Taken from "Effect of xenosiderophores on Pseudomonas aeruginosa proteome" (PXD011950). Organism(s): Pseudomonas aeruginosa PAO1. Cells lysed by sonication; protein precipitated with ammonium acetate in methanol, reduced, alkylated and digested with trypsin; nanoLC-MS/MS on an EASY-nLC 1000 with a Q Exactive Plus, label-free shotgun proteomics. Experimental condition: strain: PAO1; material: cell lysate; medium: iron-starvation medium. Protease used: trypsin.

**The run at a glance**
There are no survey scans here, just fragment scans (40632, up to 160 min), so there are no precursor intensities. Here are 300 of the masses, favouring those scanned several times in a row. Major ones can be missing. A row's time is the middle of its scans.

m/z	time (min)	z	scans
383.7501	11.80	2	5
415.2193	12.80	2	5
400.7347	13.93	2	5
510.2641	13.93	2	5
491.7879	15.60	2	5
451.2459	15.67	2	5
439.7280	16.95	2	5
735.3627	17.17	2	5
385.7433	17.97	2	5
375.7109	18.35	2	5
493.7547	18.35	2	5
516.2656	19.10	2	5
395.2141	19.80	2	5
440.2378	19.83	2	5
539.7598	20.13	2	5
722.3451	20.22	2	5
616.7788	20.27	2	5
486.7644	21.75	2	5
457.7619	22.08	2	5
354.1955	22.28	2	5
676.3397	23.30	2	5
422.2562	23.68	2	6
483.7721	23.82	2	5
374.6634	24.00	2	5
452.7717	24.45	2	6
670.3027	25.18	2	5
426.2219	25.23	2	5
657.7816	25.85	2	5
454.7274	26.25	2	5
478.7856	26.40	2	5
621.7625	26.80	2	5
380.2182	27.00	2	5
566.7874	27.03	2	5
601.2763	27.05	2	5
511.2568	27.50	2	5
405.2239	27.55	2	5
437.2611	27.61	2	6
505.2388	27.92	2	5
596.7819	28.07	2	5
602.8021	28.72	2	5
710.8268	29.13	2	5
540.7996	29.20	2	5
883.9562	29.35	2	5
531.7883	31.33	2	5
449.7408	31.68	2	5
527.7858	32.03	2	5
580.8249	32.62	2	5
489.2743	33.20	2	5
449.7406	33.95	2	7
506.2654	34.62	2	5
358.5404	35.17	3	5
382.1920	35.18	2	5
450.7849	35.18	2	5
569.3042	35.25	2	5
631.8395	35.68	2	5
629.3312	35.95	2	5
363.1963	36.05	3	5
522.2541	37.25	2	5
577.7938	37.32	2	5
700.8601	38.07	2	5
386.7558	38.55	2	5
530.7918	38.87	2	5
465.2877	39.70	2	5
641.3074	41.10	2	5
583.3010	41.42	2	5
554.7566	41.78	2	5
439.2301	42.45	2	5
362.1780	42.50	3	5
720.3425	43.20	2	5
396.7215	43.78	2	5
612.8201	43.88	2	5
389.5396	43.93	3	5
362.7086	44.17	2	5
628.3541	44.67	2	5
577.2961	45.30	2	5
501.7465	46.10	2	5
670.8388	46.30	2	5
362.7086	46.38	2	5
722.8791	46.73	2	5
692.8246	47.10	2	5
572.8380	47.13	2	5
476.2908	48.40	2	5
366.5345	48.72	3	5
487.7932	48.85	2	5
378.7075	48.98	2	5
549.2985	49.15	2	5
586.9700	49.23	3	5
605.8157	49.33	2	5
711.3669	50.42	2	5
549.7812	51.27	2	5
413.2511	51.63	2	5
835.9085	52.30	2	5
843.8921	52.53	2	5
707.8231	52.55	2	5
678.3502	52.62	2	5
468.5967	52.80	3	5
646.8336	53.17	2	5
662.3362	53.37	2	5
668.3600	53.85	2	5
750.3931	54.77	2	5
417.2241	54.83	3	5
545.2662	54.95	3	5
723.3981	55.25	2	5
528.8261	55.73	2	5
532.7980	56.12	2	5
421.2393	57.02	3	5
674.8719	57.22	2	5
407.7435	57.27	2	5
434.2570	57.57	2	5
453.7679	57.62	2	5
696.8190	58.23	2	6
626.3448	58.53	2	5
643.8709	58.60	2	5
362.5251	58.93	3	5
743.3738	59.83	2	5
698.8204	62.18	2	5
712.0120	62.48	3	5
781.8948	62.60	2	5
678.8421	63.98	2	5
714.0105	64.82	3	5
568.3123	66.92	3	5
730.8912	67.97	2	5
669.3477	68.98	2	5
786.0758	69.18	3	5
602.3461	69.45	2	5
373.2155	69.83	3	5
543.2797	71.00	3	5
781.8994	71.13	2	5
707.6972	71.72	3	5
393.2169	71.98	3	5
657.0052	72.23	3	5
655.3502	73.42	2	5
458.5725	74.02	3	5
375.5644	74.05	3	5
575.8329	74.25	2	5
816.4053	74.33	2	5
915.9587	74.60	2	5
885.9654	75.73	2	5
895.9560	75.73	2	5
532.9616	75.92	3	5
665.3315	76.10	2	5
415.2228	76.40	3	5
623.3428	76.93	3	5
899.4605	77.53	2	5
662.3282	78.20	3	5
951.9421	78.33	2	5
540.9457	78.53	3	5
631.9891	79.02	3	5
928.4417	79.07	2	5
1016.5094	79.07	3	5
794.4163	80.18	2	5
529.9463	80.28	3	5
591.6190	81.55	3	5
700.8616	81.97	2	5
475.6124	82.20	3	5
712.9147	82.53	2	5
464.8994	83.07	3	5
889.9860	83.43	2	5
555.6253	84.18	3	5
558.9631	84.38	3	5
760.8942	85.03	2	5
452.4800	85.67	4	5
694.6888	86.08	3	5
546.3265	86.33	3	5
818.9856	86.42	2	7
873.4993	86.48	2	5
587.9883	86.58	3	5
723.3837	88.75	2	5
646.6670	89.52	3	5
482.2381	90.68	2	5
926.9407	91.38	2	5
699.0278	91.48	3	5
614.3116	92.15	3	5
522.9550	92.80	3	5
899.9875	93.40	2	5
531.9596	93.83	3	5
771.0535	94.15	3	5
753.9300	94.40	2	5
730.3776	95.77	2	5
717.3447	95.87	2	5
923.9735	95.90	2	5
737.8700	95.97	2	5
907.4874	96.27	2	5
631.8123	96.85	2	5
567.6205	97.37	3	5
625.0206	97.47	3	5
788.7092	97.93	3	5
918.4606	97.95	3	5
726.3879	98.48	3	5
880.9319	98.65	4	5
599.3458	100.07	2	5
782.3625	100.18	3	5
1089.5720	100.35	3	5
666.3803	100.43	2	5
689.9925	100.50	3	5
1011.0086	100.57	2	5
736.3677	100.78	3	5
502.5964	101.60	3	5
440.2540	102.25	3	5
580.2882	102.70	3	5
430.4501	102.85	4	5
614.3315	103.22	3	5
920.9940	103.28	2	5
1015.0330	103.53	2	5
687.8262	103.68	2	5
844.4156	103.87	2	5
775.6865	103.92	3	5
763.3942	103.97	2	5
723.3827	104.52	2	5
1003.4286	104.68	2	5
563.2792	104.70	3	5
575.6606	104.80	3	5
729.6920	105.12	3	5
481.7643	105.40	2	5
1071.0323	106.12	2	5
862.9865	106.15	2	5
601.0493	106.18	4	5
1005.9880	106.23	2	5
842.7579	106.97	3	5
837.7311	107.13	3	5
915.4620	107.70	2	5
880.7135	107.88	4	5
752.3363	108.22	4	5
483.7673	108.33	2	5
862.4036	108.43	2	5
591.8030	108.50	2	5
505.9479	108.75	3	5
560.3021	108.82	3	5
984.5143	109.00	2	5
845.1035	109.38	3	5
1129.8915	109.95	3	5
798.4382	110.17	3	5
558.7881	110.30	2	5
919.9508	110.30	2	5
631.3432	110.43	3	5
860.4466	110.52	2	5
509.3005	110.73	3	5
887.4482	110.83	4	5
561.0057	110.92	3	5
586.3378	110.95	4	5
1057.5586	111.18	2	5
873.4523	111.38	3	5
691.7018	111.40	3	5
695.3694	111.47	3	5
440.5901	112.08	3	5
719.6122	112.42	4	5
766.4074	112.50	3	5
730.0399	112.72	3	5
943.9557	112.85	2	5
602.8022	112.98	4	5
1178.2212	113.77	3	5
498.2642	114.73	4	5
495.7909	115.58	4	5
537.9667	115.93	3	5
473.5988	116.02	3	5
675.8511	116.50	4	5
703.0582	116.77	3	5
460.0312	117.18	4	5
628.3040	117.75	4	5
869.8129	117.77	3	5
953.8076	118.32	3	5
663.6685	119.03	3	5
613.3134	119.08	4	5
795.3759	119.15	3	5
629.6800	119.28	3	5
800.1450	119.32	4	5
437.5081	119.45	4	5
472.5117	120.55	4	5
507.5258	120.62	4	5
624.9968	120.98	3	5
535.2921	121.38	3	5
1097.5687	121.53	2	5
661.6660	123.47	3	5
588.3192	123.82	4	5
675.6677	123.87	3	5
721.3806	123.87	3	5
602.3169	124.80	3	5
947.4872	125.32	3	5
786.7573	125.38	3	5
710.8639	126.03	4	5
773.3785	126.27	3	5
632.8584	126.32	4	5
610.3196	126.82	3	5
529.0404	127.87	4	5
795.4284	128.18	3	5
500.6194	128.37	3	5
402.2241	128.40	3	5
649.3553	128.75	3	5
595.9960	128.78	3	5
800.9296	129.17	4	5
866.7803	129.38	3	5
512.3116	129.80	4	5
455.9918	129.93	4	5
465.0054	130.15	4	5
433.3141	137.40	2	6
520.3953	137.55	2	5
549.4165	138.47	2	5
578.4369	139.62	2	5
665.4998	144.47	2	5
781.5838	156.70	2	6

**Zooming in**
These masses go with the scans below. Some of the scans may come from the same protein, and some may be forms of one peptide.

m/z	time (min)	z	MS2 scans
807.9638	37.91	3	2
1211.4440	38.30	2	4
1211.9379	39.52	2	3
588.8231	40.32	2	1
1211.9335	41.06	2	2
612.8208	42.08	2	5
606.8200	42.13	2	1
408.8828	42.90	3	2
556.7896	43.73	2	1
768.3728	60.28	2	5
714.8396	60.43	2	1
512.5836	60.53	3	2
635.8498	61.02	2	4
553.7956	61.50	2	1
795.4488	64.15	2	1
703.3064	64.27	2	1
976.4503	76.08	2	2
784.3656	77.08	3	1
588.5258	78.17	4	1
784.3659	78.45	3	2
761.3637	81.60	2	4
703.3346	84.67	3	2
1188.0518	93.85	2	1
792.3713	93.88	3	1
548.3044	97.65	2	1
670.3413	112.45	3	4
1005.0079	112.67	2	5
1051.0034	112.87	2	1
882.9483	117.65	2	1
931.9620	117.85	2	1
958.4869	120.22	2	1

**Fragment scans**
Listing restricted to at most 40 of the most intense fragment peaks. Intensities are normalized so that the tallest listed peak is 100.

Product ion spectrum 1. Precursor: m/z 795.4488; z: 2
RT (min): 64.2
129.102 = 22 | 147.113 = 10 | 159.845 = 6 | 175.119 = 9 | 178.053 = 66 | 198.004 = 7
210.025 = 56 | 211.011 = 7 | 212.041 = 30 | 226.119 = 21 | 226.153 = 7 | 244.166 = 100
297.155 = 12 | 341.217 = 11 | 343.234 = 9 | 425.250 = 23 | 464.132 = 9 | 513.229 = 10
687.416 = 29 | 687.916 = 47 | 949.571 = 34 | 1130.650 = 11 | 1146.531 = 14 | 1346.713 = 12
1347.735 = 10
Match: SEPQAKPEAPLVVPK
Conf.: 90%
Annotation: 129.102 [y1-H2O+]; 147.113 [y1+]; 226.153 [y2-H2O+]; 244.166 [y2+]; 297.155 [internal PQA]; 343.234 [y3+]; 425.250 [internal PQAK]; 513.229 [b5+]; 687.416 [y13++]; 687.916 [y13++ isotope]; 949.571 [y9+]

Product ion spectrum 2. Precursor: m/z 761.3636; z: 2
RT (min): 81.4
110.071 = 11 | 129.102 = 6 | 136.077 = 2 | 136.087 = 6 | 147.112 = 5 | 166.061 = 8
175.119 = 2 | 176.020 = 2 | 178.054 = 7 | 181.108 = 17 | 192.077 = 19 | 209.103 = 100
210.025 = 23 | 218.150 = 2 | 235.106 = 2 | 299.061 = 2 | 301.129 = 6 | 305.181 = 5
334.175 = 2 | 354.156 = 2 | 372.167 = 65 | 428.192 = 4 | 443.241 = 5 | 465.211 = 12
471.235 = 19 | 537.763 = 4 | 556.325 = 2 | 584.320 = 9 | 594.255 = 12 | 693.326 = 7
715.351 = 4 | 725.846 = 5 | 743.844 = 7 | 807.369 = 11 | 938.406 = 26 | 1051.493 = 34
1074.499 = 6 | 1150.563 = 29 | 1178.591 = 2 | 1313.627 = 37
Match: AHYVLMNVEC[+57.0215]SAK
Conf.: 99%
Annotation: 110.071 [imm(H)]; 129.102 [y1-H2O+]; 136.077 [imm(Y)]; 147.112 [y1+]; 181.108 [a2+]; 209.103 [b2+]; 218.150 [y2+]; 301.129 [internal HY]; 305.181 [y3+]; 354.156 [b3-H2O+]; 372.167 [b3+]; 443.241 [a4+]; 465.211 [y4+]; 471.235 [b4+]; 556.325 [a5+]; 584.320 [b5+]; 594.255 [y5+]; 693.326 [y6+]; 715.351 [b6+]; 725.846 [y12++]; 807.369 [y7+]; 938.406 [y8+]; 1051.493 [y9+]; 1150.563 [y10+]; 1313.627 [y11+]

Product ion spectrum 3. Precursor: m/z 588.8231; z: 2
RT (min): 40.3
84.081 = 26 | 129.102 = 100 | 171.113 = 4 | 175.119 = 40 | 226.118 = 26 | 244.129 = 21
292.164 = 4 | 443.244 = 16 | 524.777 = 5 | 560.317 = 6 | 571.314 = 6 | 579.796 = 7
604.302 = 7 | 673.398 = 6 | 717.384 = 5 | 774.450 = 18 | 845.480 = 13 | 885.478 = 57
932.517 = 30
Match: DKSATLNATVR isolated at M+1
Conf.: 99%
Annotation: 84.081 [imm(K-NH3)]; 175.119 [y1+]; 226.118 [b2-H2O+]; 244.129 [b2+]; 560.317 [y5+]; 673.398 [y6+]; 774.450 [y7+]; 845.480 [y8+]; 932.517 [y9+]

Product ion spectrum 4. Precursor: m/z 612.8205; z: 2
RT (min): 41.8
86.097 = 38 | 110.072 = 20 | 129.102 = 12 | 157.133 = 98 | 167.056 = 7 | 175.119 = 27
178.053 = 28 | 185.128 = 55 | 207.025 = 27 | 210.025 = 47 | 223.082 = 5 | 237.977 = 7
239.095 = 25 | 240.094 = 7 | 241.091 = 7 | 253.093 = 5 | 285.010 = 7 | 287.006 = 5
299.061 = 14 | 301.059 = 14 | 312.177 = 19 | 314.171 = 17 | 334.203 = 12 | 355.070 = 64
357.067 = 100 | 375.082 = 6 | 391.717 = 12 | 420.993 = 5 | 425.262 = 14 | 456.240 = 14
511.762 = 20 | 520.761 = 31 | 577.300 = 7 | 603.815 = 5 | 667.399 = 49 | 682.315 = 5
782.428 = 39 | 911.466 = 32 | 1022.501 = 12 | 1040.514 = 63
Match: AIEEDGGKIHR
Conf.: 99%
Annotation: 86.097 [imm(L/I)]; 110.072 [imm(H)]; 157.133 [a2+]; 175.119 [y1+]; 185.128 [b2+]; 312.177 [y2+]; 314.171 [b3+]; 334.203 [y6++]; 391.717 [y7++]; 425.262 [y3+]; 456.240 [y8++]; 520.761 [y9++]; 577.300 [y10++]; 603.815 [precursor-H2O++]; 667.399 [y6+]; 782.428 [y7+]; 911.466 [y8+]; 1022.501 [y9-H2O+]; 1040.514 [y9+]

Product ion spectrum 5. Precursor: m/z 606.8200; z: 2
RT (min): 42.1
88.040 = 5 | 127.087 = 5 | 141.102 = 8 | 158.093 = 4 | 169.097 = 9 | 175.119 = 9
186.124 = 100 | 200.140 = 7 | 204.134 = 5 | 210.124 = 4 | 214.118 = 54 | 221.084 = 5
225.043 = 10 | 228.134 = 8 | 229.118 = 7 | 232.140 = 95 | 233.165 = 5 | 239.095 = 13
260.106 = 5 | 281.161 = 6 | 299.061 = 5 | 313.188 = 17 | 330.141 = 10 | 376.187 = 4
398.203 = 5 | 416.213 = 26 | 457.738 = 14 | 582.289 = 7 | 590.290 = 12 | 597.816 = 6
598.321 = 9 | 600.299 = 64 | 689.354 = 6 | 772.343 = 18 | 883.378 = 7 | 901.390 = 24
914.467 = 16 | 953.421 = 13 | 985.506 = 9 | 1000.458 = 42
Match: QVAPQGSEQIR
Conf.: 90%
Annotation: 158.093 [y1-NH3+]; 175.119 [y1+]; 200.140 [a2+]; 210.124 [b2-H2O+]; 228.134 [b2+]; 281.161 [b3-H2O+]; 457.738 [y8++]; 597.816 [precursor-H2O++]; 598.321 [precursor-H2O++ isotope]; 689.354 [y6+]; 914.467 [y8+]; 985.506 [y9+]
Probably co-isolated: NVVEGDPSPDGK, charge 2, m/z 607.29; its peaks: 204.134 [y2+]; 214.118 [b2+]; 313.188 [b3+]; 416.213 [y4+]; 600.299 [y6+]; 772.343 [y8+]; 901.390 [y9+]; 1000.458 [y10+]

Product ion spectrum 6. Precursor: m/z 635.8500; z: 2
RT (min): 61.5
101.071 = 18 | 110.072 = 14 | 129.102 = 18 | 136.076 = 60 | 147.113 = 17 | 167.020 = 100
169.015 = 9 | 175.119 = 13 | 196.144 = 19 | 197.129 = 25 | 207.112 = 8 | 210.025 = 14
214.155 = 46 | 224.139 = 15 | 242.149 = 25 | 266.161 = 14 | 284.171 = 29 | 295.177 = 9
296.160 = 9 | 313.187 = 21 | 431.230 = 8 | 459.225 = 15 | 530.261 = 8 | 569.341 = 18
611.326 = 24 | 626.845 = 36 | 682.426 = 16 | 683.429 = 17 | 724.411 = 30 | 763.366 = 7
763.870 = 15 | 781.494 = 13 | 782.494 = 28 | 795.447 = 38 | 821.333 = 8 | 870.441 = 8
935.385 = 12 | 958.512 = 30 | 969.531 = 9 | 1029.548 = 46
Match: QLAYAINNVHK
Conf.: 99%
Annotation: 101.071 [a1+]; 110.072 [imm(H)]; 129.102 [y1-H2O+]; 136.076 [imm(Y)]; 147.113 [y1+]; 214.155 [a2+]; 224.139 [b2-H2O+]; 242.149 [b2+]; 266.161 [y2-H2O+]; 284.171 [y2+]; 295.177 [b3-H2O+]; 296.160 [b3-NH3+]; 313.187 [b3+]; 459.225 [b4-NH3+]; 530.261 [b5-NH3+]; 611.326 [y5+]; 626.845 [precursor-H2O++]; 724.411 [y6+]; 795.447 [y7+]; 870.441 [b8-H2O+]; 958.512 [y8+]; 1029.548 [y9+]
Probably co-isolated: IRDLALQSANGSNSDADR, charge 3, m/z 634.98; its peaks: 175.119 [y1+]; 569.341 [b5+]; 682.426 [b6+]; 821.333 [y8+]; 935.385 [y9+]

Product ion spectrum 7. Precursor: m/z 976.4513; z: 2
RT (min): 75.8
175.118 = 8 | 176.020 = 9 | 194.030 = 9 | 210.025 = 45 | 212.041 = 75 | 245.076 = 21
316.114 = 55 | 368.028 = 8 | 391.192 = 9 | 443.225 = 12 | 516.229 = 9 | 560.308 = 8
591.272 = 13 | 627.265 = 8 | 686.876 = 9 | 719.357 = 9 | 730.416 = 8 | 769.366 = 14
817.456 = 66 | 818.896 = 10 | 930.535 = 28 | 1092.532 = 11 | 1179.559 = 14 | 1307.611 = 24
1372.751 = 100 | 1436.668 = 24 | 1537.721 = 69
Match: DEAVTEQSEMLKAEESR
Conf.: 99%
Annotation: 175.118 [y1+]; 245.076 [b2+]; 316.114 [b3+]; 391.192 [y3+]; 516.229 [b5+]; 591.272 [y5+]; 627.265 [b6-H2O+]; 719.357 [y6+]; 769.366 [y13++]; 818.896 [y14++]; 1092.532 [y9+]; 1179.559 [y10+]; 1307.611 [y11+]; 1436.668 [y12+]; 1537.721 [y13+]

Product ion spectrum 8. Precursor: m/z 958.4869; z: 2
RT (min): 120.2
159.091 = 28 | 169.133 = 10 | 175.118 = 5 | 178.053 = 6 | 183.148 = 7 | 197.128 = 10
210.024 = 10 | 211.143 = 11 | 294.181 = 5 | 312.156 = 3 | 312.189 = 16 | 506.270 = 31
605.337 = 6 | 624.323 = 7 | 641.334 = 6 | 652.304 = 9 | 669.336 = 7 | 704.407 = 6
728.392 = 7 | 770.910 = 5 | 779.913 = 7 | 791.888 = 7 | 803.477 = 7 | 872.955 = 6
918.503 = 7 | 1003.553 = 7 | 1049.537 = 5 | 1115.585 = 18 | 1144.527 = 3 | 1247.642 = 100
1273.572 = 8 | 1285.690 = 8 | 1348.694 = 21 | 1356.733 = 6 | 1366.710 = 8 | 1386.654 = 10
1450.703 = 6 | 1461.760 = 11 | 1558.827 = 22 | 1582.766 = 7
Match: GNWPLTPTMDVVVPYAR
Conf.: 99%
Annotation: 159.091 [imm(W)]; 169.133 [internal VP-CO]; 175.118 [y1+]; 183.148 [internal PL-CO]; 197.128 [internal VP]; 211.143 [internal PL]; 294.181 [internal PLT-H2O]; 312.189 [internal PLT]; 506.270 [y4+]; 605.337 [y5+]; 624.323 [y11++]; 641.334 [a6+]; 652.304 [b6-NH3+]; 669.336 [b6+]; 704.407 [y6+]; 770.910 [y14-H2O++]; 779.913 [y14++]; 803.477 [y7+]; 872.955 [y15++]; 918.503 [y8+]; 1049.537 [y9+]; 1247.642 [y11+]; 1348.694 [y12+]; 1461.760 [y13+]; 1558.827 [y14+]
Probably co-isolated: YGIPVIEDAAQSFGASYK, charge 2, m/z 958.48; its peaks: 1144.527 [y11+]; 1273.572 [y12+]; 1386.654 [y13+]; 1582.766 [y15+]

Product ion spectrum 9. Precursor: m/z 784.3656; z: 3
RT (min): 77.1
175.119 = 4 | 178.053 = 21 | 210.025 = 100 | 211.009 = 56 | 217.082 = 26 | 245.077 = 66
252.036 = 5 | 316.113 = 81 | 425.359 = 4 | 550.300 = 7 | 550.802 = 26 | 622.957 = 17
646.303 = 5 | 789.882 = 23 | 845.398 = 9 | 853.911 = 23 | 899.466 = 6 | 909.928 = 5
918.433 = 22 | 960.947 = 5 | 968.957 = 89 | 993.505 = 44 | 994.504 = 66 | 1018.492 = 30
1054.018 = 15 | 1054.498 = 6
Against scan 7, this peptide measures about 399.19 Da heavier. Recurring here: scan 7's b2+, b3+ and y1+. Moved by the same mass, divided by the ion's charge: that scan's y13++ to 968.957 (y16++ here), y14++ to 1018.492 (y17++ here).
Match: DEAVTEQSEMLKAEESRNER
Conf.: 90%
Annotation: 175.119 [y1+]; 217.082 [a2+]; 245.077 [b2+]; 316.113 [b3+]; 789.882 [y13++]; 845.398 [y14-NH3++]; 853.911 [y14++]; 909.928 [y15-NH3++]; 918.433 [y15++]; 968.957 [y16++]; 1018.492 [y17++]; 1054.018 [y18++]

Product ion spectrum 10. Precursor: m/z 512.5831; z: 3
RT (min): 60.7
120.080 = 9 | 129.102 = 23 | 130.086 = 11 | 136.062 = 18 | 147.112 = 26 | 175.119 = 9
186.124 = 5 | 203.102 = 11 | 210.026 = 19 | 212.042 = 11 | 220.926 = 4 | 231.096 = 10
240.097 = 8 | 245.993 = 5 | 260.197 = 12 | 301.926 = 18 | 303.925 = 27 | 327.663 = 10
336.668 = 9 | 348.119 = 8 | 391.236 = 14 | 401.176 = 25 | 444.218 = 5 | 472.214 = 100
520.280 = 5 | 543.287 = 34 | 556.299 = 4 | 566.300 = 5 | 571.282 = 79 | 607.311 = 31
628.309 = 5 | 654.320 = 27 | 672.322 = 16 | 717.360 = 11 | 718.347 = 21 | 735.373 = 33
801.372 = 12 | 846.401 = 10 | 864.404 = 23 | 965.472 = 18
Match: RDEAVTEQSEMLK
Conf.: 99%
Annotation: 129.102 [y1-H2O+]; 130.086 [y1-NH3+]; 147.112 [y1+]; 203.102 [internal TE-CO]; 231.096 [internal TE]; 260.197 [y2+]; 327.663 [b6-H2O++]; 336.668 [b6++]; 348.119 [internal SEM]; 391.236 [y3+]; 401.176 [b3+]; 444.218 [a4+]; 472.214 [b4+]; 520.280 [y4+]; 543.287 [a5+]; 571.282 [b5+]; 607.311 [y5+]; 654.320 [b6-H2O+]; 717.360 [y6-H2O+]; 718.347 [y6-NH3+]; 735.373 [y6+]; 801.372 [b7+]; 846.401 [y7-H2O+]; 864.404 [y7+]

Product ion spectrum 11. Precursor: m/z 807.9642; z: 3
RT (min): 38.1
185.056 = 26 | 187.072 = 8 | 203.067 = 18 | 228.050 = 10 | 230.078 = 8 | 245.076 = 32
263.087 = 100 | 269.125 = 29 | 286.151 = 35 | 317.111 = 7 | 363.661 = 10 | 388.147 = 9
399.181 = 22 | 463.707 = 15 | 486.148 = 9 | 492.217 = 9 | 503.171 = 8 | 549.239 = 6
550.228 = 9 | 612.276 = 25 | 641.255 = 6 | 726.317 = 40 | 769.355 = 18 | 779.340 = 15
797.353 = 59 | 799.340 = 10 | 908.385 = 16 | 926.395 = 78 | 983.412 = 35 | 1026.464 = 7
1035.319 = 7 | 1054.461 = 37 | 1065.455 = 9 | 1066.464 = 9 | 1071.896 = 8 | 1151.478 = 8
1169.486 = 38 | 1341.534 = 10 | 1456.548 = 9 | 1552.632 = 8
Match: ERPNDNAEGADGDDNSDSDNADE
Conf.: 99%
Annotation: 185.056 [internal SD-H2O]; 187.072 [internal EG]; 203.067 [internal SD]; 230.078 [internal ND]; 245.076 [y2-H2O+]; 263.087 [y2+]; 269.125 [b2-NH3+]; 286.151 [b2+]; 317.111 [internal DNS]; 363.661 [b6++]; 388.147 [internal SDNA]; 399.181 [b7++]; 463.707 [b8++]; 492.217 [b9++]; 612.276 [b5+]; 641.255 [internal PNDNAE]; 726.317 [b6+]; 769.355 [a7+]; 779.340 [b7-H2O+]; 797.353 [b7+]; 908.385 [b8-H2O+]; 926.395 [b8+]; 983.412 [b9+]; 1026.464 [a10+]; 1054.461 [b10+]; 1071.896 [b21-NH3++]; 1151.478 [b11-H2O+]; 1169.486 [b11+]; 1341.534 [b13+]; 1456.548 [b14+]

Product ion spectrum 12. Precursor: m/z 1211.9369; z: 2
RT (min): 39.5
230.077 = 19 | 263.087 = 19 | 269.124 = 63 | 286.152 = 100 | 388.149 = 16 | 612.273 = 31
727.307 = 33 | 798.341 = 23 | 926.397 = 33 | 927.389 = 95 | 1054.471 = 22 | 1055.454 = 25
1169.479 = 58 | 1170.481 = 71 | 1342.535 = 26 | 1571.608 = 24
Against scan 11, this peptide measures about 0.99 Da heavier. The peaks in common include that scan's b2+, b5+ and y2+. Moved by the same mass: scan 11's b6+ to 727.307, b7+ to 798.341, b8+ to 927.389, b10+ to 1055.454, b11+ to 1170.481.
Match: ERPNDN[+0.9840]AEGADGDDNSDSDNADE
Conf.: 75%
Alternative assignments: ERPN[+0.9840]DNAEGADGDDNSDSDNADE, probability 15%
Annotation under the best match: 230.077 [internal ND]; 263.087 [y2+]; 269.124 [b2-NH3+]; 286.152 [b2+]; 388.149 [internal SDNA]; 612.273 [b5+]; 727.307 [b6+]; 798.341 [b7+]; 927.389 [b8+]; 1055.454 [b10+]; 1170.481 [b11+]; 1342.535 [b13+]; 1571.608 [b15+]

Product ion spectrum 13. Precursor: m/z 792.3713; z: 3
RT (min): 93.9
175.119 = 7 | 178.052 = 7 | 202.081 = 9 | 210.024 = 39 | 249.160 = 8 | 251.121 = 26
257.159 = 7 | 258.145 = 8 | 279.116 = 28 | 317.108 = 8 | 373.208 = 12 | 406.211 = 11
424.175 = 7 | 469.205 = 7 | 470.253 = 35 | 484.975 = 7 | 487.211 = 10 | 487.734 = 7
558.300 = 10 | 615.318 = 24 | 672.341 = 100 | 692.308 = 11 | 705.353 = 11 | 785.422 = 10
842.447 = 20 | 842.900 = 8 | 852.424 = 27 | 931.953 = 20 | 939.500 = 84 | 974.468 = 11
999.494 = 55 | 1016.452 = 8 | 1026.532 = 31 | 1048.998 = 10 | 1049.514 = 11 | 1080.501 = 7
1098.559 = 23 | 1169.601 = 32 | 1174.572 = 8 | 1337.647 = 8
Match: MFINADPDAGTSESPGIGGPTGQR
Conf.: 90%
Annotation: 175.119 [y1+]; 251.121 [a2+]; 279.116 [b2+]; 470.253 [y10++]; 558.300 [y5+]; 615.318 [y6+]; 672.341 [y7+]; 692.308 [b6+]; 785.422 [y8+]; 842.447 [y9+]; 939.500 [y10+]; 1026.532 [y11+]; 1048.998 [y22++]
Probably co-isolated: NSDVAVFFGGQTTNK, charge 2, m/z 792.89; its peaks: 202.081 [b2+]; 317.108 [b3+]; 487.211 [b5+]; 705.353 [y7+]; 852.424 [y8+]; 999.494 [y9+]; 1098.559 [y10+]; 1169.601 [y11+]

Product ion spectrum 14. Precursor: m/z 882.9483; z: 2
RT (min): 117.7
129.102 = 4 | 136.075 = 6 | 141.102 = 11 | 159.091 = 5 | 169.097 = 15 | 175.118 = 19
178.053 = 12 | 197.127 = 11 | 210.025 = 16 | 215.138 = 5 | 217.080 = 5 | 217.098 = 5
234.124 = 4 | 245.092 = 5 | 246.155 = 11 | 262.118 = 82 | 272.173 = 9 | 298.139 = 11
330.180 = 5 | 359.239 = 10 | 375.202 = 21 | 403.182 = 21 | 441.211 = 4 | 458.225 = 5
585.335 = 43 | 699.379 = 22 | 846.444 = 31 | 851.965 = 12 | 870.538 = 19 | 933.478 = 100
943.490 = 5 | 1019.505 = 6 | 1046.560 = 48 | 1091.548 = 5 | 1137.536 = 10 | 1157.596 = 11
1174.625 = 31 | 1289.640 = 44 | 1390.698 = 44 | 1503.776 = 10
Match: FNLTDQLSFNPEIAR
Conf.: 99%
Annotation: 175.118 [y1+]; 197.127 [internal LT-H2O]; 215.138 [internal LT]; 217.080 [internal TD]; 234.124 [a2+]; 245.092 [b2-NH3+]; 246.155 [y2+]; 262.118 [b2+]; 359.239 [y3+]; 375.202 [b3+]; 458.225 [internal LTDQ]; 585.335 [y5+]; 699.379 [y6+]; 846.444 [y7+]; 933.478 [y8+]; 1046.560 [y9+]; 1157.596 [y10-NH3+]; 1174.625 [y10+]; 1289.640 [y11+]; 1390.698 [y12+]; 1503.776 [y13+]

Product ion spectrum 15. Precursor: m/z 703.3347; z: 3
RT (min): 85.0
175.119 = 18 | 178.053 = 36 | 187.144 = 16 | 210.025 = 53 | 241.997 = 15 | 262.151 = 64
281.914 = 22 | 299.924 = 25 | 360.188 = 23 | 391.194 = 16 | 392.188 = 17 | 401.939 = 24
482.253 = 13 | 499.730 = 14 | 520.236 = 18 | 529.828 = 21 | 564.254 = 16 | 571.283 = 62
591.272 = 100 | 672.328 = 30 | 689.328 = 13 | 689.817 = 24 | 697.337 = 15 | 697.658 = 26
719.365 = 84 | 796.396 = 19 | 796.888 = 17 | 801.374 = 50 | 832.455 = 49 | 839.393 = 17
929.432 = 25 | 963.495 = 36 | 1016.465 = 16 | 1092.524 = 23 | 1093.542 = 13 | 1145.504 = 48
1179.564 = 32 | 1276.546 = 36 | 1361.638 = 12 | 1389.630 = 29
Relative to scan 7, this peptide measures about 156.09 Da heavier. Shared peaks include that scan's y1+, y3+, y5+, y6+ and y10+. Moved by the same mass: that scan's b5+ to 672.328 (b6+ here).
Match: RDEAVTEQSEMLKAEESR
Conf.: 99%
Annotation: 175.119 [y1+]; 262.151 [y2+]; 360.188 [y6++]; 391.194 [y3+]; 392.188 [b7-H2O++]; 482.253 [y8++]; 499.730 [b9-H2O++]; 520.236 [y4+]; 564.254 [b10-H2O++]; 571.283 [b5+]; 591.272 [y5+]; 672.328 [b6+]; 697.337 [precursor-H2O+++]; 697.658 [precursor-NH3+++]; 719.365 [y6+]; 801.374 [b7+]; 832.455 [y7+]; 929.432 [b8+]; 963.495 [y8+]; 1016.465 [b9+]; 1145.504 [b10+]; 1179.564 [y10+]; 1276.546 [b11+]; 1361.638 [a12+]; 1389.630 [b12+]

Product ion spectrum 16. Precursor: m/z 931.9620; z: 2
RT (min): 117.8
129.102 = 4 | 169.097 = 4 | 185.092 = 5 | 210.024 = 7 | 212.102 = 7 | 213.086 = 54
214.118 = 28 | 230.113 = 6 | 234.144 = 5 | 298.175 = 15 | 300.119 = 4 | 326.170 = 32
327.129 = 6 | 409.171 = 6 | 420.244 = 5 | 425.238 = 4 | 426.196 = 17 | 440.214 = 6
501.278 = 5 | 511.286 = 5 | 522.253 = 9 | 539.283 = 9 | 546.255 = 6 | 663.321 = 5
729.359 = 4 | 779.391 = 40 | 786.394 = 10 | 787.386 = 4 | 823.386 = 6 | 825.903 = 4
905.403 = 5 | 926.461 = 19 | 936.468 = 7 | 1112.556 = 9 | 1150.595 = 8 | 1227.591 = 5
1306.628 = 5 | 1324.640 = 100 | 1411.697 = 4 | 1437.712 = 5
Match: VNPDIPDSVFPFDSVSK
Conf.: 99%
Annotation: 129.102 [y1-H2O+]; 185.092 [internal PD-CO]; 212.102 [internal NP]; 213.086 [internal PD]; 214.118 [b2+]; 234.144 [y2+]; 300.119 [internal PDS]; 326.170 [internal PDI]; 327.129 [internal NPD]; 409.171 [b4-NH3+]; 420.244 [y4+]; 426.196 [b4+]; 440.214 [internal NPDI]; 511.286 [a5+]; 522.253 [b5-NH3+]; 539.283 [b5+]; 546.255 [internal PDSVF]; 779.391 [y7+]; 926.461 [y8+]; 1112.556 [y10+]; 1227.591 [y11+]; 1306.628 [y12-H2O+]; 1324.640 [y12+]; 1437.712 [y13+]

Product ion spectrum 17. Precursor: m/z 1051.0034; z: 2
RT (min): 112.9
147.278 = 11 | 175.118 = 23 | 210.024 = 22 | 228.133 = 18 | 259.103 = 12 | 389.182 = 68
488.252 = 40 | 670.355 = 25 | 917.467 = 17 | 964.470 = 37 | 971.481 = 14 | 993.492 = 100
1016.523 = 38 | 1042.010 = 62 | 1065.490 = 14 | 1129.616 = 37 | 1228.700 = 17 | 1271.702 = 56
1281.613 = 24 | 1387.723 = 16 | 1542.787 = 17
Match: no confident match

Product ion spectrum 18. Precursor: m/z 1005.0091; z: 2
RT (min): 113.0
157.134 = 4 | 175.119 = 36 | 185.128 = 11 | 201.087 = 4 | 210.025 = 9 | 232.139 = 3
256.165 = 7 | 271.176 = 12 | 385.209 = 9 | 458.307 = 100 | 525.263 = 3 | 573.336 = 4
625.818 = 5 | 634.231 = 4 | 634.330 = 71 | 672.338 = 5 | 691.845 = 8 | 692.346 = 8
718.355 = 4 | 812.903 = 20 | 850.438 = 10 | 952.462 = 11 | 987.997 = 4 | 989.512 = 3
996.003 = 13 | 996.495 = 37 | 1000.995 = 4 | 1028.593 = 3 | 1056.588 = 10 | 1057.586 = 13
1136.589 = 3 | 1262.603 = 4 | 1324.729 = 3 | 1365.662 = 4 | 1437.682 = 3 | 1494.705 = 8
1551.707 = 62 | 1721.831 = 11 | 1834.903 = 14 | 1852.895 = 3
Match: ALAELEDNFRYNDAVIR
Conf.: 99%
Annotation: 157.134 [a2+]; 175.119 [y1+]; 185.128 [b2+]; 201.087 [internal AE]; 256.165 [b3+]; 271.176 [y2-NH3+]; 385.209 [b4+]; 458.307 [y4+]; 573.336 [y5+]; 625.818 [y10-NH3++]; 634.330 [y10++]; 691.845 [y11++]; 692.346 [y11++ isotope]; 812.903 [y13++]; 850.438 [y7+]; 989.512 [y8-NH3+]; 996.003 [precursor-H2O++]; 996.495 [precursor-NH3++]; 1136.589 [y9-NH3+]; 1365.662 [y11-NH3+]; 1494.705 [y12-NH3+]; 1551.707 [b13+]; 1721.831 [b15+]; 1834.903 [b16+]

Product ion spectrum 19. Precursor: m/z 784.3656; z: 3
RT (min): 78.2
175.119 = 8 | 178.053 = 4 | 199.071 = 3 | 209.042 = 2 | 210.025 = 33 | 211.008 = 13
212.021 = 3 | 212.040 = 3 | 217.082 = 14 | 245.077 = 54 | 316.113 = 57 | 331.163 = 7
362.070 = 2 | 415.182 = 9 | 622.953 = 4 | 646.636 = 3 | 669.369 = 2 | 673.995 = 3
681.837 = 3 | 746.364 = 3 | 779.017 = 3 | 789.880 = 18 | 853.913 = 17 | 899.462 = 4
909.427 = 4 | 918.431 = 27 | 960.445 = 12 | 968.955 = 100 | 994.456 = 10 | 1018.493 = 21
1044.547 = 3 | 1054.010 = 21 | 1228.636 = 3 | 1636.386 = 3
Same precursor as scan 9. Shared peaks include scan 9's b3+, y1+, y13++, y14++, y15++, y16++, y17++ and y18++.
Match: DEAVTEQSEMLKAEESRNER
Conf.: 90%
Annotation: 175.119 [y1+]; 217.082 [a2+]; 245.077 [b2+]; 316.113 [b3+]; 415.182 [b4+]; 681.837 [y11++]; 746.364 [y12++]; 789.880 [y13++]; 853.913 [y14++]; 909.427 [y15-H2O++]; 918.431 [y15++]; 960.445 [y16-NH3++]; 968.955 [y16++]; 1018.493 [y17++]; 1054.010 [y18++]

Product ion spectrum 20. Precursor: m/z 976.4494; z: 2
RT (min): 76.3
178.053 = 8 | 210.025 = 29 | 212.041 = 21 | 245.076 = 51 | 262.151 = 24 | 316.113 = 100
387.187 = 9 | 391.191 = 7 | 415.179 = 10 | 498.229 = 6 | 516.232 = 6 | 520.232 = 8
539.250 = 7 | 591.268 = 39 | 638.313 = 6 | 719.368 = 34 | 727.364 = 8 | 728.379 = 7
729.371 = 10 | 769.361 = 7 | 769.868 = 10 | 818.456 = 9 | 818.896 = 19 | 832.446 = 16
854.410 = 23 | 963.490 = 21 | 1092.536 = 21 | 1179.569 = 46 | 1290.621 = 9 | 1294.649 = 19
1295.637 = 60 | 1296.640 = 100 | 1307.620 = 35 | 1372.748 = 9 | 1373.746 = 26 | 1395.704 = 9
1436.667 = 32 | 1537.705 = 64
Same precursor as scan 7 and at about the same time. The peaks in common include scan 7's y6+, y9+, y10+, y11+, y12+, y13+, y13++ and y14++.
Match: DEAVTEQSEMLKAEESR
Conf.: 99%
Annotation: 245.076 [b2+]; 262.151 [y2+]; 316.113 [b3+]; 387.187 [a4+]; 391.191 [y3+]; 415.179 [b4+]; 516.232 [b5+]; 520.232 [y4+]; 591.268 [y5+]; 719.368 [y6+]; 769.361 [y13++]; 769.868 [y13++ isotope]; 818.896 [y14++]; 832.446 [y7+]; 854.410 [y15++]; 963.490 [y8+]; 1092.536 [y9+]; 1179.569 [y10+]; 1307.620 [y11+]; 1436.667 [y12+]; 1537.705 [y13+]

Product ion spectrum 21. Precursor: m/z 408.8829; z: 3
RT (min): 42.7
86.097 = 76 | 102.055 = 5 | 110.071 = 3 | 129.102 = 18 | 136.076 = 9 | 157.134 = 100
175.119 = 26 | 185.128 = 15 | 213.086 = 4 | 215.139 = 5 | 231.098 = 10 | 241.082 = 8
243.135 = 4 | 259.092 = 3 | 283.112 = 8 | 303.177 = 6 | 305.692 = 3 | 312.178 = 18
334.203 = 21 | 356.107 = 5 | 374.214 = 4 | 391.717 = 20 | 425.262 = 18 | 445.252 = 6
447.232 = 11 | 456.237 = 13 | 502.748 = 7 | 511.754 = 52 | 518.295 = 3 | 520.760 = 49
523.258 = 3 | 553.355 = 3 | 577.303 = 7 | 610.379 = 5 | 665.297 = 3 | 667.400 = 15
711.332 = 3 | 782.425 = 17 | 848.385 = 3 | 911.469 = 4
Same neutral mass as scan 4, at another charge. Recurring here: that scan's y6+, y6++, y7+, y7++, y8+, y8++, y9++ and y10++.
Match: AIEEDGGKIHR
Conf.: 99%
Annotation: 86.097 [imm(L/I)]; 102.055 [imm(E)]; 110.071 [imm(H)]; 157.134 [a2+]; 175.119 [y1+]; 185.128 [b2+]; 215.139 [internal IE-CO]; 231.098 [internal EE-CO]; 241.082 [internal EE-H2O]; 243.135 [internal IE]; 259.092 [internal EE]; 305.692 [y5++]; 312.178 [y2+]; 334.203 [y6++]; 391.717 [y7++]; 425.262 [y3+]; 447.232 [y8-H2O++]; 456.237 [y8++]; 511.754 [y9-H2O++]; 520.760 [y9++]; 553.355 [y4+]; 577.303 [y10++]; 610.379 [y5+]; 667.400 [y6+]; 782.425 [y7+]; 911.469 [y8+]

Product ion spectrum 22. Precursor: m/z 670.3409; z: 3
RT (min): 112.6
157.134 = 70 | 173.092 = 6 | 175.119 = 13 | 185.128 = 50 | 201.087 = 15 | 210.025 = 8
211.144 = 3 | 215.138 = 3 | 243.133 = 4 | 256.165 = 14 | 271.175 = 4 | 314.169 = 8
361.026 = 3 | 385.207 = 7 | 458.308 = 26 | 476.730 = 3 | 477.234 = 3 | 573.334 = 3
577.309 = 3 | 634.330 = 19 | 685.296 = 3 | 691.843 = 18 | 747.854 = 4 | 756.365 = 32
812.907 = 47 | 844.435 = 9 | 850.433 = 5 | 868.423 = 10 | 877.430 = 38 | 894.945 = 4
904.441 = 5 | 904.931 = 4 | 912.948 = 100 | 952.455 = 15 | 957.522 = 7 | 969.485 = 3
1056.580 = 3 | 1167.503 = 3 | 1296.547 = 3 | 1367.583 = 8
Same neutral mass as scan 18, in a different charge state and at about the same time. Shared peaks include that scan's b4+, y1+, y4+, y5+, y7+, y10++, y11++ and y13++.
Match: ALAELEDNFRYNDAVIR
Conf.: 99%
Annotation: 157.134 [a2+]; 173.092 [internal AE-CO]; 175.119 [y1+]; 185.128 [b2+]; 201.087 [internal AE]; 215.138 [internal EL-CO]; 243.133 [internal EL]; 256.165 [b3+]; 271.175 [y2-NH3+]; 314.169 [internal LAE]; 385.207 [b4+]; 458.308 [y4+]; 573.334 [y5+]; 577.309 [y9++]; 634.330 [y10++]; 691.843 [y11++]; 747.854 [y12-NH3++]; 756.365 [y12++]; 812.907 [y13++]; 850.433 [y7+]; 868.423 [y14-H2O++]; 877.430 [y14++]; 904.441 [y15-NH3++]; 912.948 [y15++]; 969.485 [y16++]

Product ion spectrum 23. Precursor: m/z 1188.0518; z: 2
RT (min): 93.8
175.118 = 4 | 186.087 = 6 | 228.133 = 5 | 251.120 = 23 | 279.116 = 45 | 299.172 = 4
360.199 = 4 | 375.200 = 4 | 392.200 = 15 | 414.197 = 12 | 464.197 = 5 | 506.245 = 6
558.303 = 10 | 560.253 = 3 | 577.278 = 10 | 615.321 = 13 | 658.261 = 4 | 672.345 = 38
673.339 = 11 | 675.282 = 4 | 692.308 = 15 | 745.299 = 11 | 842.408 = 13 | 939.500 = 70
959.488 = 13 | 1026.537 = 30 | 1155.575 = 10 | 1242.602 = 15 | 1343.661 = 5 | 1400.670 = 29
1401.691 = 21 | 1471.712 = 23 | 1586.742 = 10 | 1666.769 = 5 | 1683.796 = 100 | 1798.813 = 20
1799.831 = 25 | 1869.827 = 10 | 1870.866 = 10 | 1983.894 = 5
Same neutral mass as scan 13, in a different charge state and at about the same time. Recurring here: that scan's b2+, b6+, y1+, y5+, y6+, y7+, y10+ and y11+.
Match: MFINADPDAGTSESPGIGGPTGQR
Conf.: 99%
Annotation: 175.118 [y1+]; 186.087 [internal NA]; 228.133 [internal IN]; 251.120 [a2+]; 279.116 [b2+]; 299.172 [internal INA]; 360.199 [y3+]; 375.200 [internal FIN]; 392.200 [b3+]; 414.197 [internal INAD]; 506.245 [b4+]; 558.303 [y5+]; 560.253 [b5-NH3+]; 577.278 [b5+]; 615.321 [y6+]; 672.345 [y7+]; 675.282 [b6-NH3+]; 692.308 [b6+]; 842.408 [y18++]; 939.500 [y10+]; 1026.537 [y11+]; 1155.575 [y12+]; 1242.602 [y13+]; 1343.661 [y14+]; 1400.670 [y15+]; 1471.712 [y16+]; 1586.742 [y17+]; 1666.769 [y18-NH3+]; 1683.796 [y18+]; 1798.813 [y19+]; 1799.831 [y19+ isotope]; 1869.827 [y20+]; 1983.894 [y21+]

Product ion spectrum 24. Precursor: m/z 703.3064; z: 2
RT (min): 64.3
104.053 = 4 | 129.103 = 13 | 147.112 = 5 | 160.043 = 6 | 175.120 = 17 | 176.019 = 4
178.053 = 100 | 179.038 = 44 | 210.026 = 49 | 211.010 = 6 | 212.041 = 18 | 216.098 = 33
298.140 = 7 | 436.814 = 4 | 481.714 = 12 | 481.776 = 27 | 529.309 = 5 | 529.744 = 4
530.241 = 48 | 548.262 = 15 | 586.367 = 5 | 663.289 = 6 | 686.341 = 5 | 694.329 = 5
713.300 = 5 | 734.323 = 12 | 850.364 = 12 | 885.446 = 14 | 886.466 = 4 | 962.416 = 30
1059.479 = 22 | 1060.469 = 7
Match: TNMPPMAN[+0.9840]GGMQR
Conf.: 99%
Annotation: 104.053 [imm(M)]; 175.120 [y1+]; 216.098 [b2+]; 481.714 [y9++]; 530.241 [y10++]; 548.262 [y5+]; 663.289 [y6+]; 734.323 [y7+]; 962.416 [y9+]; 1059.479 [y10+]

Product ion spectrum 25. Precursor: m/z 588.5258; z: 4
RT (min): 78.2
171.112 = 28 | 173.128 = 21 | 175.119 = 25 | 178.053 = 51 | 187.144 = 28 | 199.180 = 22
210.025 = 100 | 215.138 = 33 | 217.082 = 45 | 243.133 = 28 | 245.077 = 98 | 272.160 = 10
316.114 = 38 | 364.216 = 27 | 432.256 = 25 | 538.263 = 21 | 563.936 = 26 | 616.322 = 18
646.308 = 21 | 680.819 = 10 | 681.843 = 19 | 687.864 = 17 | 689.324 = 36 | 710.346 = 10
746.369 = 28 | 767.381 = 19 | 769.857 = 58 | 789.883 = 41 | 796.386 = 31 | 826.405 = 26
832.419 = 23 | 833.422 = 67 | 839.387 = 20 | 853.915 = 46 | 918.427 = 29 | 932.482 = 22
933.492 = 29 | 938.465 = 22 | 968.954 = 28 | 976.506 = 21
Same neutral mass as scan 9, at another charge. Shared peaks include that scan's b2+, b3+, y1+, y13++, y14++, y15++ and y16++.
Match: DEAVTEQSEMLKAEESRNER
Conf.: 99%
Annotation: 175.119 [y1+]; 217.082 [a2+]; 245.077 [b2+]; 316.114 [b3+]; 616.322 [y10++]; 646.308 [y16+++]; 681.843 [y11++]; 746.369 [y12++]; 789.883 [y13++]; 853.915 [y14++]; 918.427 [y15++]; 968.954 [y16++]
Probably co-isolated: GITINTSHVEYDSAVR, charge 3, m/z 587.96; its peaks: 171.112 [b2+]; 272.160 [b3+]; 432.256 [y4+]; 710.346 [y6+]; 839.387 [y7+]

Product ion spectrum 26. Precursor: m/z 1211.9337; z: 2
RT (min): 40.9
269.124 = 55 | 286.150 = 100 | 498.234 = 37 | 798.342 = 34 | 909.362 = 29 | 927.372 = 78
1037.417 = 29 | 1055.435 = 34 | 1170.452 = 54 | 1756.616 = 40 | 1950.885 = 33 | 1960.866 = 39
Against scan 11, the neutral mass is about 0.98 Da heavier. The peaks in common include that scan's b2+. Shifted by that mass: scan 11's b7+ to 798.342, b8+ to 927.372, b10+ to 1055.435, b11+ to 1170.452.
Match: ERPN[+0.9840]DNAEGADGDDNSDSDNADE
Conf.: 55%
Alternative assignments: ERPNDN[+0.9840]AEGADGDDNSDSDNADE, probability 30%; another sequence or form, probability 15%
Annotation under the best match: 269.124 [b2-NH3+]; 286.150 [b2+]; 498.234 [b4+]; 798.342 [b7+]; 909.362 [b8-H2O+]; 927.372 [b8+]; 1037.417 [b10-H2O+]; 1055.435 [b10+]; 1170.452 [b11+]; 1756.616 [b17-NH3+]

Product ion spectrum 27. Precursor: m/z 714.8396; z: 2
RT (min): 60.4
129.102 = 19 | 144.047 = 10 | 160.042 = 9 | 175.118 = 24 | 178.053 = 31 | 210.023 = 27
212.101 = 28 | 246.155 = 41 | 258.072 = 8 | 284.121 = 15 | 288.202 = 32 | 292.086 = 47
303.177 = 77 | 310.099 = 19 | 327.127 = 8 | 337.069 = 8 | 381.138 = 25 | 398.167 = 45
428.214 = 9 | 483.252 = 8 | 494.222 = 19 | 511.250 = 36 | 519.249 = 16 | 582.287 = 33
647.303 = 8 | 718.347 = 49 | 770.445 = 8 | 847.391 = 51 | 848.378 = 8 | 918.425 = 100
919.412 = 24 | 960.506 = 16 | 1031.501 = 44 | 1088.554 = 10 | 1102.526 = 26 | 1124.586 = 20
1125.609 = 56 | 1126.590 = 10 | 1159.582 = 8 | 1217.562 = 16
Match: NPDALAEAQASDAR
Conf.: 99%
Annotation: 175.118 [y1+]; 212.101 [b2+]; 246.155 [y2+]; 284.121 [internal PDA]; 310.099 [b3-NH3+]; 327.127 [b3+]; 381.138 [b4-NH3+]; 398.167 [b4+]; 483.252 [a5+]; 494.222 [b5-NH3+]; 511.250 [b5+]; 519.249 [y5+]; 582.287 [b6+]; 647.303 [y6+]; 718.347 [y7+]; 847.391 [y8+]; 918.425 [y9+]; 1031.501 [y10+]; 1217.562 [y12+]

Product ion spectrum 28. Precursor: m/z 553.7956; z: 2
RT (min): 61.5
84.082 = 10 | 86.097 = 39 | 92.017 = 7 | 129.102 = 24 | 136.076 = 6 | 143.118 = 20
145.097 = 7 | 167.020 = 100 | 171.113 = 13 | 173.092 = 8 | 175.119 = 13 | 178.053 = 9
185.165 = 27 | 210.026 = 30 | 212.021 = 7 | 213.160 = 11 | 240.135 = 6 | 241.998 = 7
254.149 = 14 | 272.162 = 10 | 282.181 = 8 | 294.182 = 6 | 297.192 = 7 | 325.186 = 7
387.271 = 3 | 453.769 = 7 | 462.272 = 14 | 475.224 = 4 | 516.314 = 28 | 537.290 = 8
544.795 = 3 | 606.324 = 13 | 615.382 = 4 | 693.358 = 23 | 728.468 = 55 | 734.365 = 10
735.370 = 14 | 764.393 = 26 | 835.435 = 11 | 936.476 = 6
Match: GLTAASGSPAFK
Conf.: 99%
Annotation: 84.082 [imm(K-NH3)]; 86.097 [imm(L/I)]; 129.102 [y1-H2O+]; 143.118 [a2+]; 171.113 [b2+]; 254.149 [b3-H2O+]; 272.162 [b3+]; 294.182 [y2+]; 325.186 [b4-H2O+]; 462.272 [y4+]; 544.795 [precursor-H2O++]; 606.324 [y6+]; 693.358 [y7+]; 764.393 [y8+]; 835.435 [y9+]; 936.476 [y10+]

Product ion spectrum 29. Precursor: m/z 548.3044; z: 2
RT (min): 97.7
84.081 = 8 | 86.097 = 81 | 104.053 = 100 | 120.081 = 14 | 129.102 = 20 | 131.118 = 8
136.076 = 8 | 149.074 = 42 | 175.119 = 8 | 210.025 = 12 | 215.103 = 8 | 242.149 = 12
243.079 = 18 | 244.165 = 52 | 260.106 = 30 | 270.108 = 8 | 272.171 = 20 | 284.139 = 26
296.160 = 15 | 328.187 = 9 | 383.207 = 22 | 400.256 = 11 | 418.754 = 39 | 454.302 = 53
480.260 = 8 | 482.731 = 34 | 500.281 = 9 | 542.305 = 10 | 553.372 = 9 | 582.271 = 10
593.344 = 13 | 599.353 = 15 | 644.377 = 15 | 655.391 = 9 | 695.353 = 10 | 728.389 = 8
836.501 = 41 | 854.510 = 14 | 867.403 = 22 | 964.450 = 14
Match: MQPWVPIPK
Conf.: 99%
Annotation: 84.081 [imm(K-NH3)]; 86.097 [imm(L/I)]; 104.053 [imm(M)]; 129.102 [y1-H2O+]; 243.079 [b2-NH3+]; 244.165 [y2+]; 260.106 [b2+]; 284.139 [internal PW]; 383.207 [internal PWV]; 418.754 [y7++]; 454.302 [y4+]; 480.260 [internal PWVP]; 553.372 [y5+]; 593.344 [internal PWVPI]; 836.501 [y7+]

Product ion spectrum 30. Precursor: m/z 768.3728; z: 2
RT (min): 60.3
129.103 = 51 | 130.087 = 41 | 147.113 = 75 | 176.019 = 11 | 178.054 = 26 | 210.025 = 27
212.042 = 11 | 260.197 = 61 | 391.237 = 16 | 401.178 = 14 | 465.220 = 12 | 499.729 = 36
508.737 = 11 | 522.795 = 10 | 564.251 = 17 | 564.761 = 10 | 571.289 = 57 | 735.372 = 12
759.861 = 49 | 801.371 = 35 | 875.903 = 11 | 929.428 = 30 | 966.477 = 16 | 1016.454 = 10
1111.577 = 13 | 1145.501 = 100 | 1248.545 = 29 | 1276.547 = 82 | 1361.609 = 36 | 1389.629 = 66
The same neutral mass as scan 10, at another charge and at about the same time. The peaks in common include that scan's b3+, b5+, b7+, y1+, y2+, y3+ and y6+.
Match: RDEAVTEQSEMLK
Conf.: 99%
Annotation: 129.103 [y1-H2O+]; 130.087 [y1-NH3+]; 147.113 [y1+]; 260.197 [y2+]; 391.237 [y3+]; 401.178 [b3+]; 465.220 [b8++]; 499.729 [b9-H2O++]; 508.737 [b9++]; 564.251 [b10-H2O++]; 571.289 [b5+]; 735.372 [y6+]; 759.861 [precursor-NH3++]; 801.371 [b7+]; 929.428 [b8+]; 1016.454 [b9+]; 1145.501 [b10+]; 1248.545 [a11+]; 1276.547 [b11+]; 1361.609 [y12-H2O+]; 1389.629 [b12+]

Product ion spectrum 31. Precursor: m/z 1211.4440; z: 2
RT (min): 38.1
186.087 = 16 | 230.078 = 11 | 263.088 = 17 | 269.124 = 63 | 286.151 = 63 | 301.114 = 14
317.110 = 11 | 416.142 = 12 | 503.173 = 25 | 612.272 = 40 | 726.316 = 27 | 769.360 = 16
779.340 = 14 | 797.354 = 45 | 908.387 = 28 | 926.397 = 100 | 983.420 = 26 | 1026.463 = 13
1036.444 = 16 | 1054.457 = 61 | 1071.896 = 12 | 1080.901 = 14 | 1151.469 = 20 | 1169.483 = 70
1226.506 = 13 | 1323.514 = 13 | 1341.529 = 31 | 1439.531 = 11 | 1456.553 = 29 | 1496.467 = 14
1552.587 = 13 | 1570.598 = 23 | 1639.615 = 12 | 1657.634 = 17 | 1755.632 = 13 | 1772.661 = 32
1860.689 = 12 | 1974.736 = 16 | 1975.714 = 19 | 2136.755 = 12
Same neutral mass as scan 11, in a different charge state and at about the same time. Recurring here: that scan's b7+, b8+, b9+, b10+, b11+, b13+, b14+ and y2+.
Match: ERPNDNAEGADGDDNSDSDNADE
Conf.: 99%
Annotation: 186.087 [internal NA]; 230.078 [internal ND]; 263.088 [y2+]; 269.124 [b2-NH3+]; 286.151 [b2+]; 301.114 [internal DNA]; 317.110 [internal DNS]; 416.142 [internal DNAD]; 612.272 [b5+]; 726.316 [b6+]; 769.360 [a7+]; 779.340 [b7-H2O+]; 797.354 [b7+]; 908.387 [b8-H2O+]; 926.397 [b8+]; 983.420 [b9+]; 1026.463 [a10+]; 1036.444 [b10-H2O+]; 1054.457 [b10+]; 1071.896 [b21-NH3++]; 1151.469 [b11-H2O+]; 1169.483 [b11+]; 1226.506 [b12+]; 1323.514 [b13-H2O+]; 1341.529 [b13+]; 1439.531 [b14-NH3+]; 1456.553 [b14+]; 1552.587 [b15-H2O+]; 1570.598 [b15+]; 1639.615 [b16-H2O+]; 1657.634 [b16+]; 1755.632 [b17-NH3+]; 1772.661 [b17+]; 1974.736 [b19+]; 2136.755 [y21+]

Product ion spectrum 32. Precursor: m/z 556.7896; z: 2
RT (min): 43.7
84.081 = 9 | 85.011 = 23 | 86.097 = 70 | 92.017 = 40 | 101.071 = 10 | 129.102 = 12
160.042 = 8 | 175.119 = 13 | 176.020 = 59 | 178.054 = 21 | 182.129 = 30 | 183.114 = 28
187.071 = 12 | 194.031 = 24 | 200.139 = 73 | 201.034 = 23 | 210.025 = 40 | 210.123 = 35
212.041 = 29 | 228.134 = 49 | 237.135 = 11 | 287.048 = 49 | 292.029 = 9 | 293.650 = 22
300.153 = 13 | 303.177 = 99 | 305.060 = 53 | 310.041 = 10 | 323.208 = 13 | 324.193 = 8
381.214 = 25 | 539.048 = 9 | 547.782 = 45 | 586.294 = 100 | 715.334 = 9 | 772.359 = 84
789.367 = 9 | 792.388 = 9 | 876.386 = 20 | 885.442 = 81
Match: QVIGEPADQR
Conf.: 99%
Annotation: 86.097 [imm(L/I)]; 101.071 [a1+]; 175.119 [y1+]; 187.071 [internal GE]; 200.139 [a2+]; 210.123 [b2-H2O+]; 228.134 [b2+]; 293.650 [y5++]; 300.153 [internal IGE]; 303.177 [y2+]; 323.208 [b3-H2O+]; 324.193 [b3-NH3+]; 381.214 [b4-NH3+]; 547.782 [precursor-H2O++]; 586.294 [y5+]; 715.334 [y6+]; 772.359 [y7+]; 792.388 [b8-H2O+]; 885.442 [y8+]

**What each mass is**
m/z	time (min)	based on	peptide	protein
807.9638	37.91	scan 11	ERPNDNAEGADGDDNSDSDNADE	rpsF
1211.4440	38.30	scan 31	ERPNDNAEGADGDDNSDSDNADE	rpsF
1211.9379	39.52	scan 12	ERPNDN[+0.9840]AEGADGDDNSDSDNADE (site uncertain)	rpsF
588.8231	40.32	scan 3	DKSATLNATVR isolated at M+1	rlmB
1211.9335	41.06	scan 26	ERPN[+0.9840]DNAEGADGDDNSDSDNADE (site uncertain)	rpsF
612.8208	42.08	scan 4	AIEEDGGKIHR	rpsF
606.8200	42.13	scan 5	QVAPQGSEQIR	POTRA domain-containing protein (Q9HVG7)
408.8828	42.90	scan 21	AIEEDGGKIHR	rpsF
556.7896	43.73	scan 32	QVIGEPADQR	POTRA domain-containing protein (Q9HVG7)
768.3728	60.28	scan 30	RDEAVTEQSEMLK	rpsF
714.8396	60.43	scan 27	NPDALAEAQASDAR	Amidase domain-containing protein (Q9HWL8)
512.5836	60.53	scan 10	RDEAVTEQSEMLK	rpsF
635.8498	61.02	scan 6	QLAYAINNVHK	rpsF
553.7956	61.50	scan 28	GLTAASGSPAFK	Amidase domain-containing protein (Q9HWL8)
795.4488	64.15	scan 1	SEPQAKPEAPLVVPK	POTRA domain-containing protein (Q9HVG7)
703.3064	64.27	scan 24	TNMPPMAN[+0.9840]GGMQR	Amidase domain-containing protein (Q9HWL8)
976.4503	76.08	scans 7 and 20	DEAVTEQSEMLKAEESR	rpsF
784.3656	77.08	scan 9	DEAVTEQSEMLKAEESRNER	rpsF
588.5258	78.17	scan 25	DEAVTEQSEMLKAEESRNER	rpsF
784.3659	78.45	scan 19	DEAVTEQSEMLKAEESRNER	rpsF
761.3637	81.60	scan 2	AHYVLMNVEC[+57.0215]SAK	rpsF
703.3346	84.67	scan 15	RDEAVTEQSEMLKAEESR	rpsF
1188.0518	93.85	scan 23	MFINADPDAGTSESPGIGGPTGQR	Amidase domain-containing protein (Q9HWL8)
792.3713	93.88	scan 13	MFINADPDAGTSESPGIGGPTGQR	Amidase domain-containing protein (Q9HWL8)
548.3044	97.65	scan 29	MQPWVPIPK	Amidase domain-containing protein (Q9HWL8)
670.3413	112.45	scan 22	ALAELEDNFRYNDAVIR	rpsF
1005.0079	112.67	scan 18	ALAELEDNFRYNDAVIR	rpsF
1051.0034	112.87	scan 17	not assigned	-
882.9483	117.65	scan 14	FNLTDQLSFNPEIAR	POTRA domain-containing protein (Q9HVG7)
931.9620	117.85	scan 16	VNPDIPDSVFPFDSVSK	POTRA domain-containing protein (Q9HVG7)
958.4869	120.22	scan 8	GNWPLTPTMDVVVPYAR	Amidase domain-containing protein (Q9HWL8)

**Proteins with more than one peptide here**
- Scans 1, 5, 14, 16 and 32: 5 peptides of POTRA domain-containing protein (PA4624, Q9HVG7). These scans cover residues 45-70, 298-314 and 528-552 of its 568 residues.
- Scans 2, 4, 6, 7, 9, 10, 11, 12, 15, 18, 19, 20, 21, 22, 25, 26, 30 and 31: 9 peptides of Small ribosomal subunit protein bS6 (rpsF, Q9HUM9). These scans cover residues 28-38, 46-86, 92-112 and 117-139 of its 139 residues.
- Scans 8, 13, 23, 24, 27, 28 and 29: 6 peptides of Amidase domain-containing protein (PA4163, Q9HWL8). These scans cover residues 53-66, 91-102, 127-139, 210-226, 252-260 and 289-312 of its 569 residues.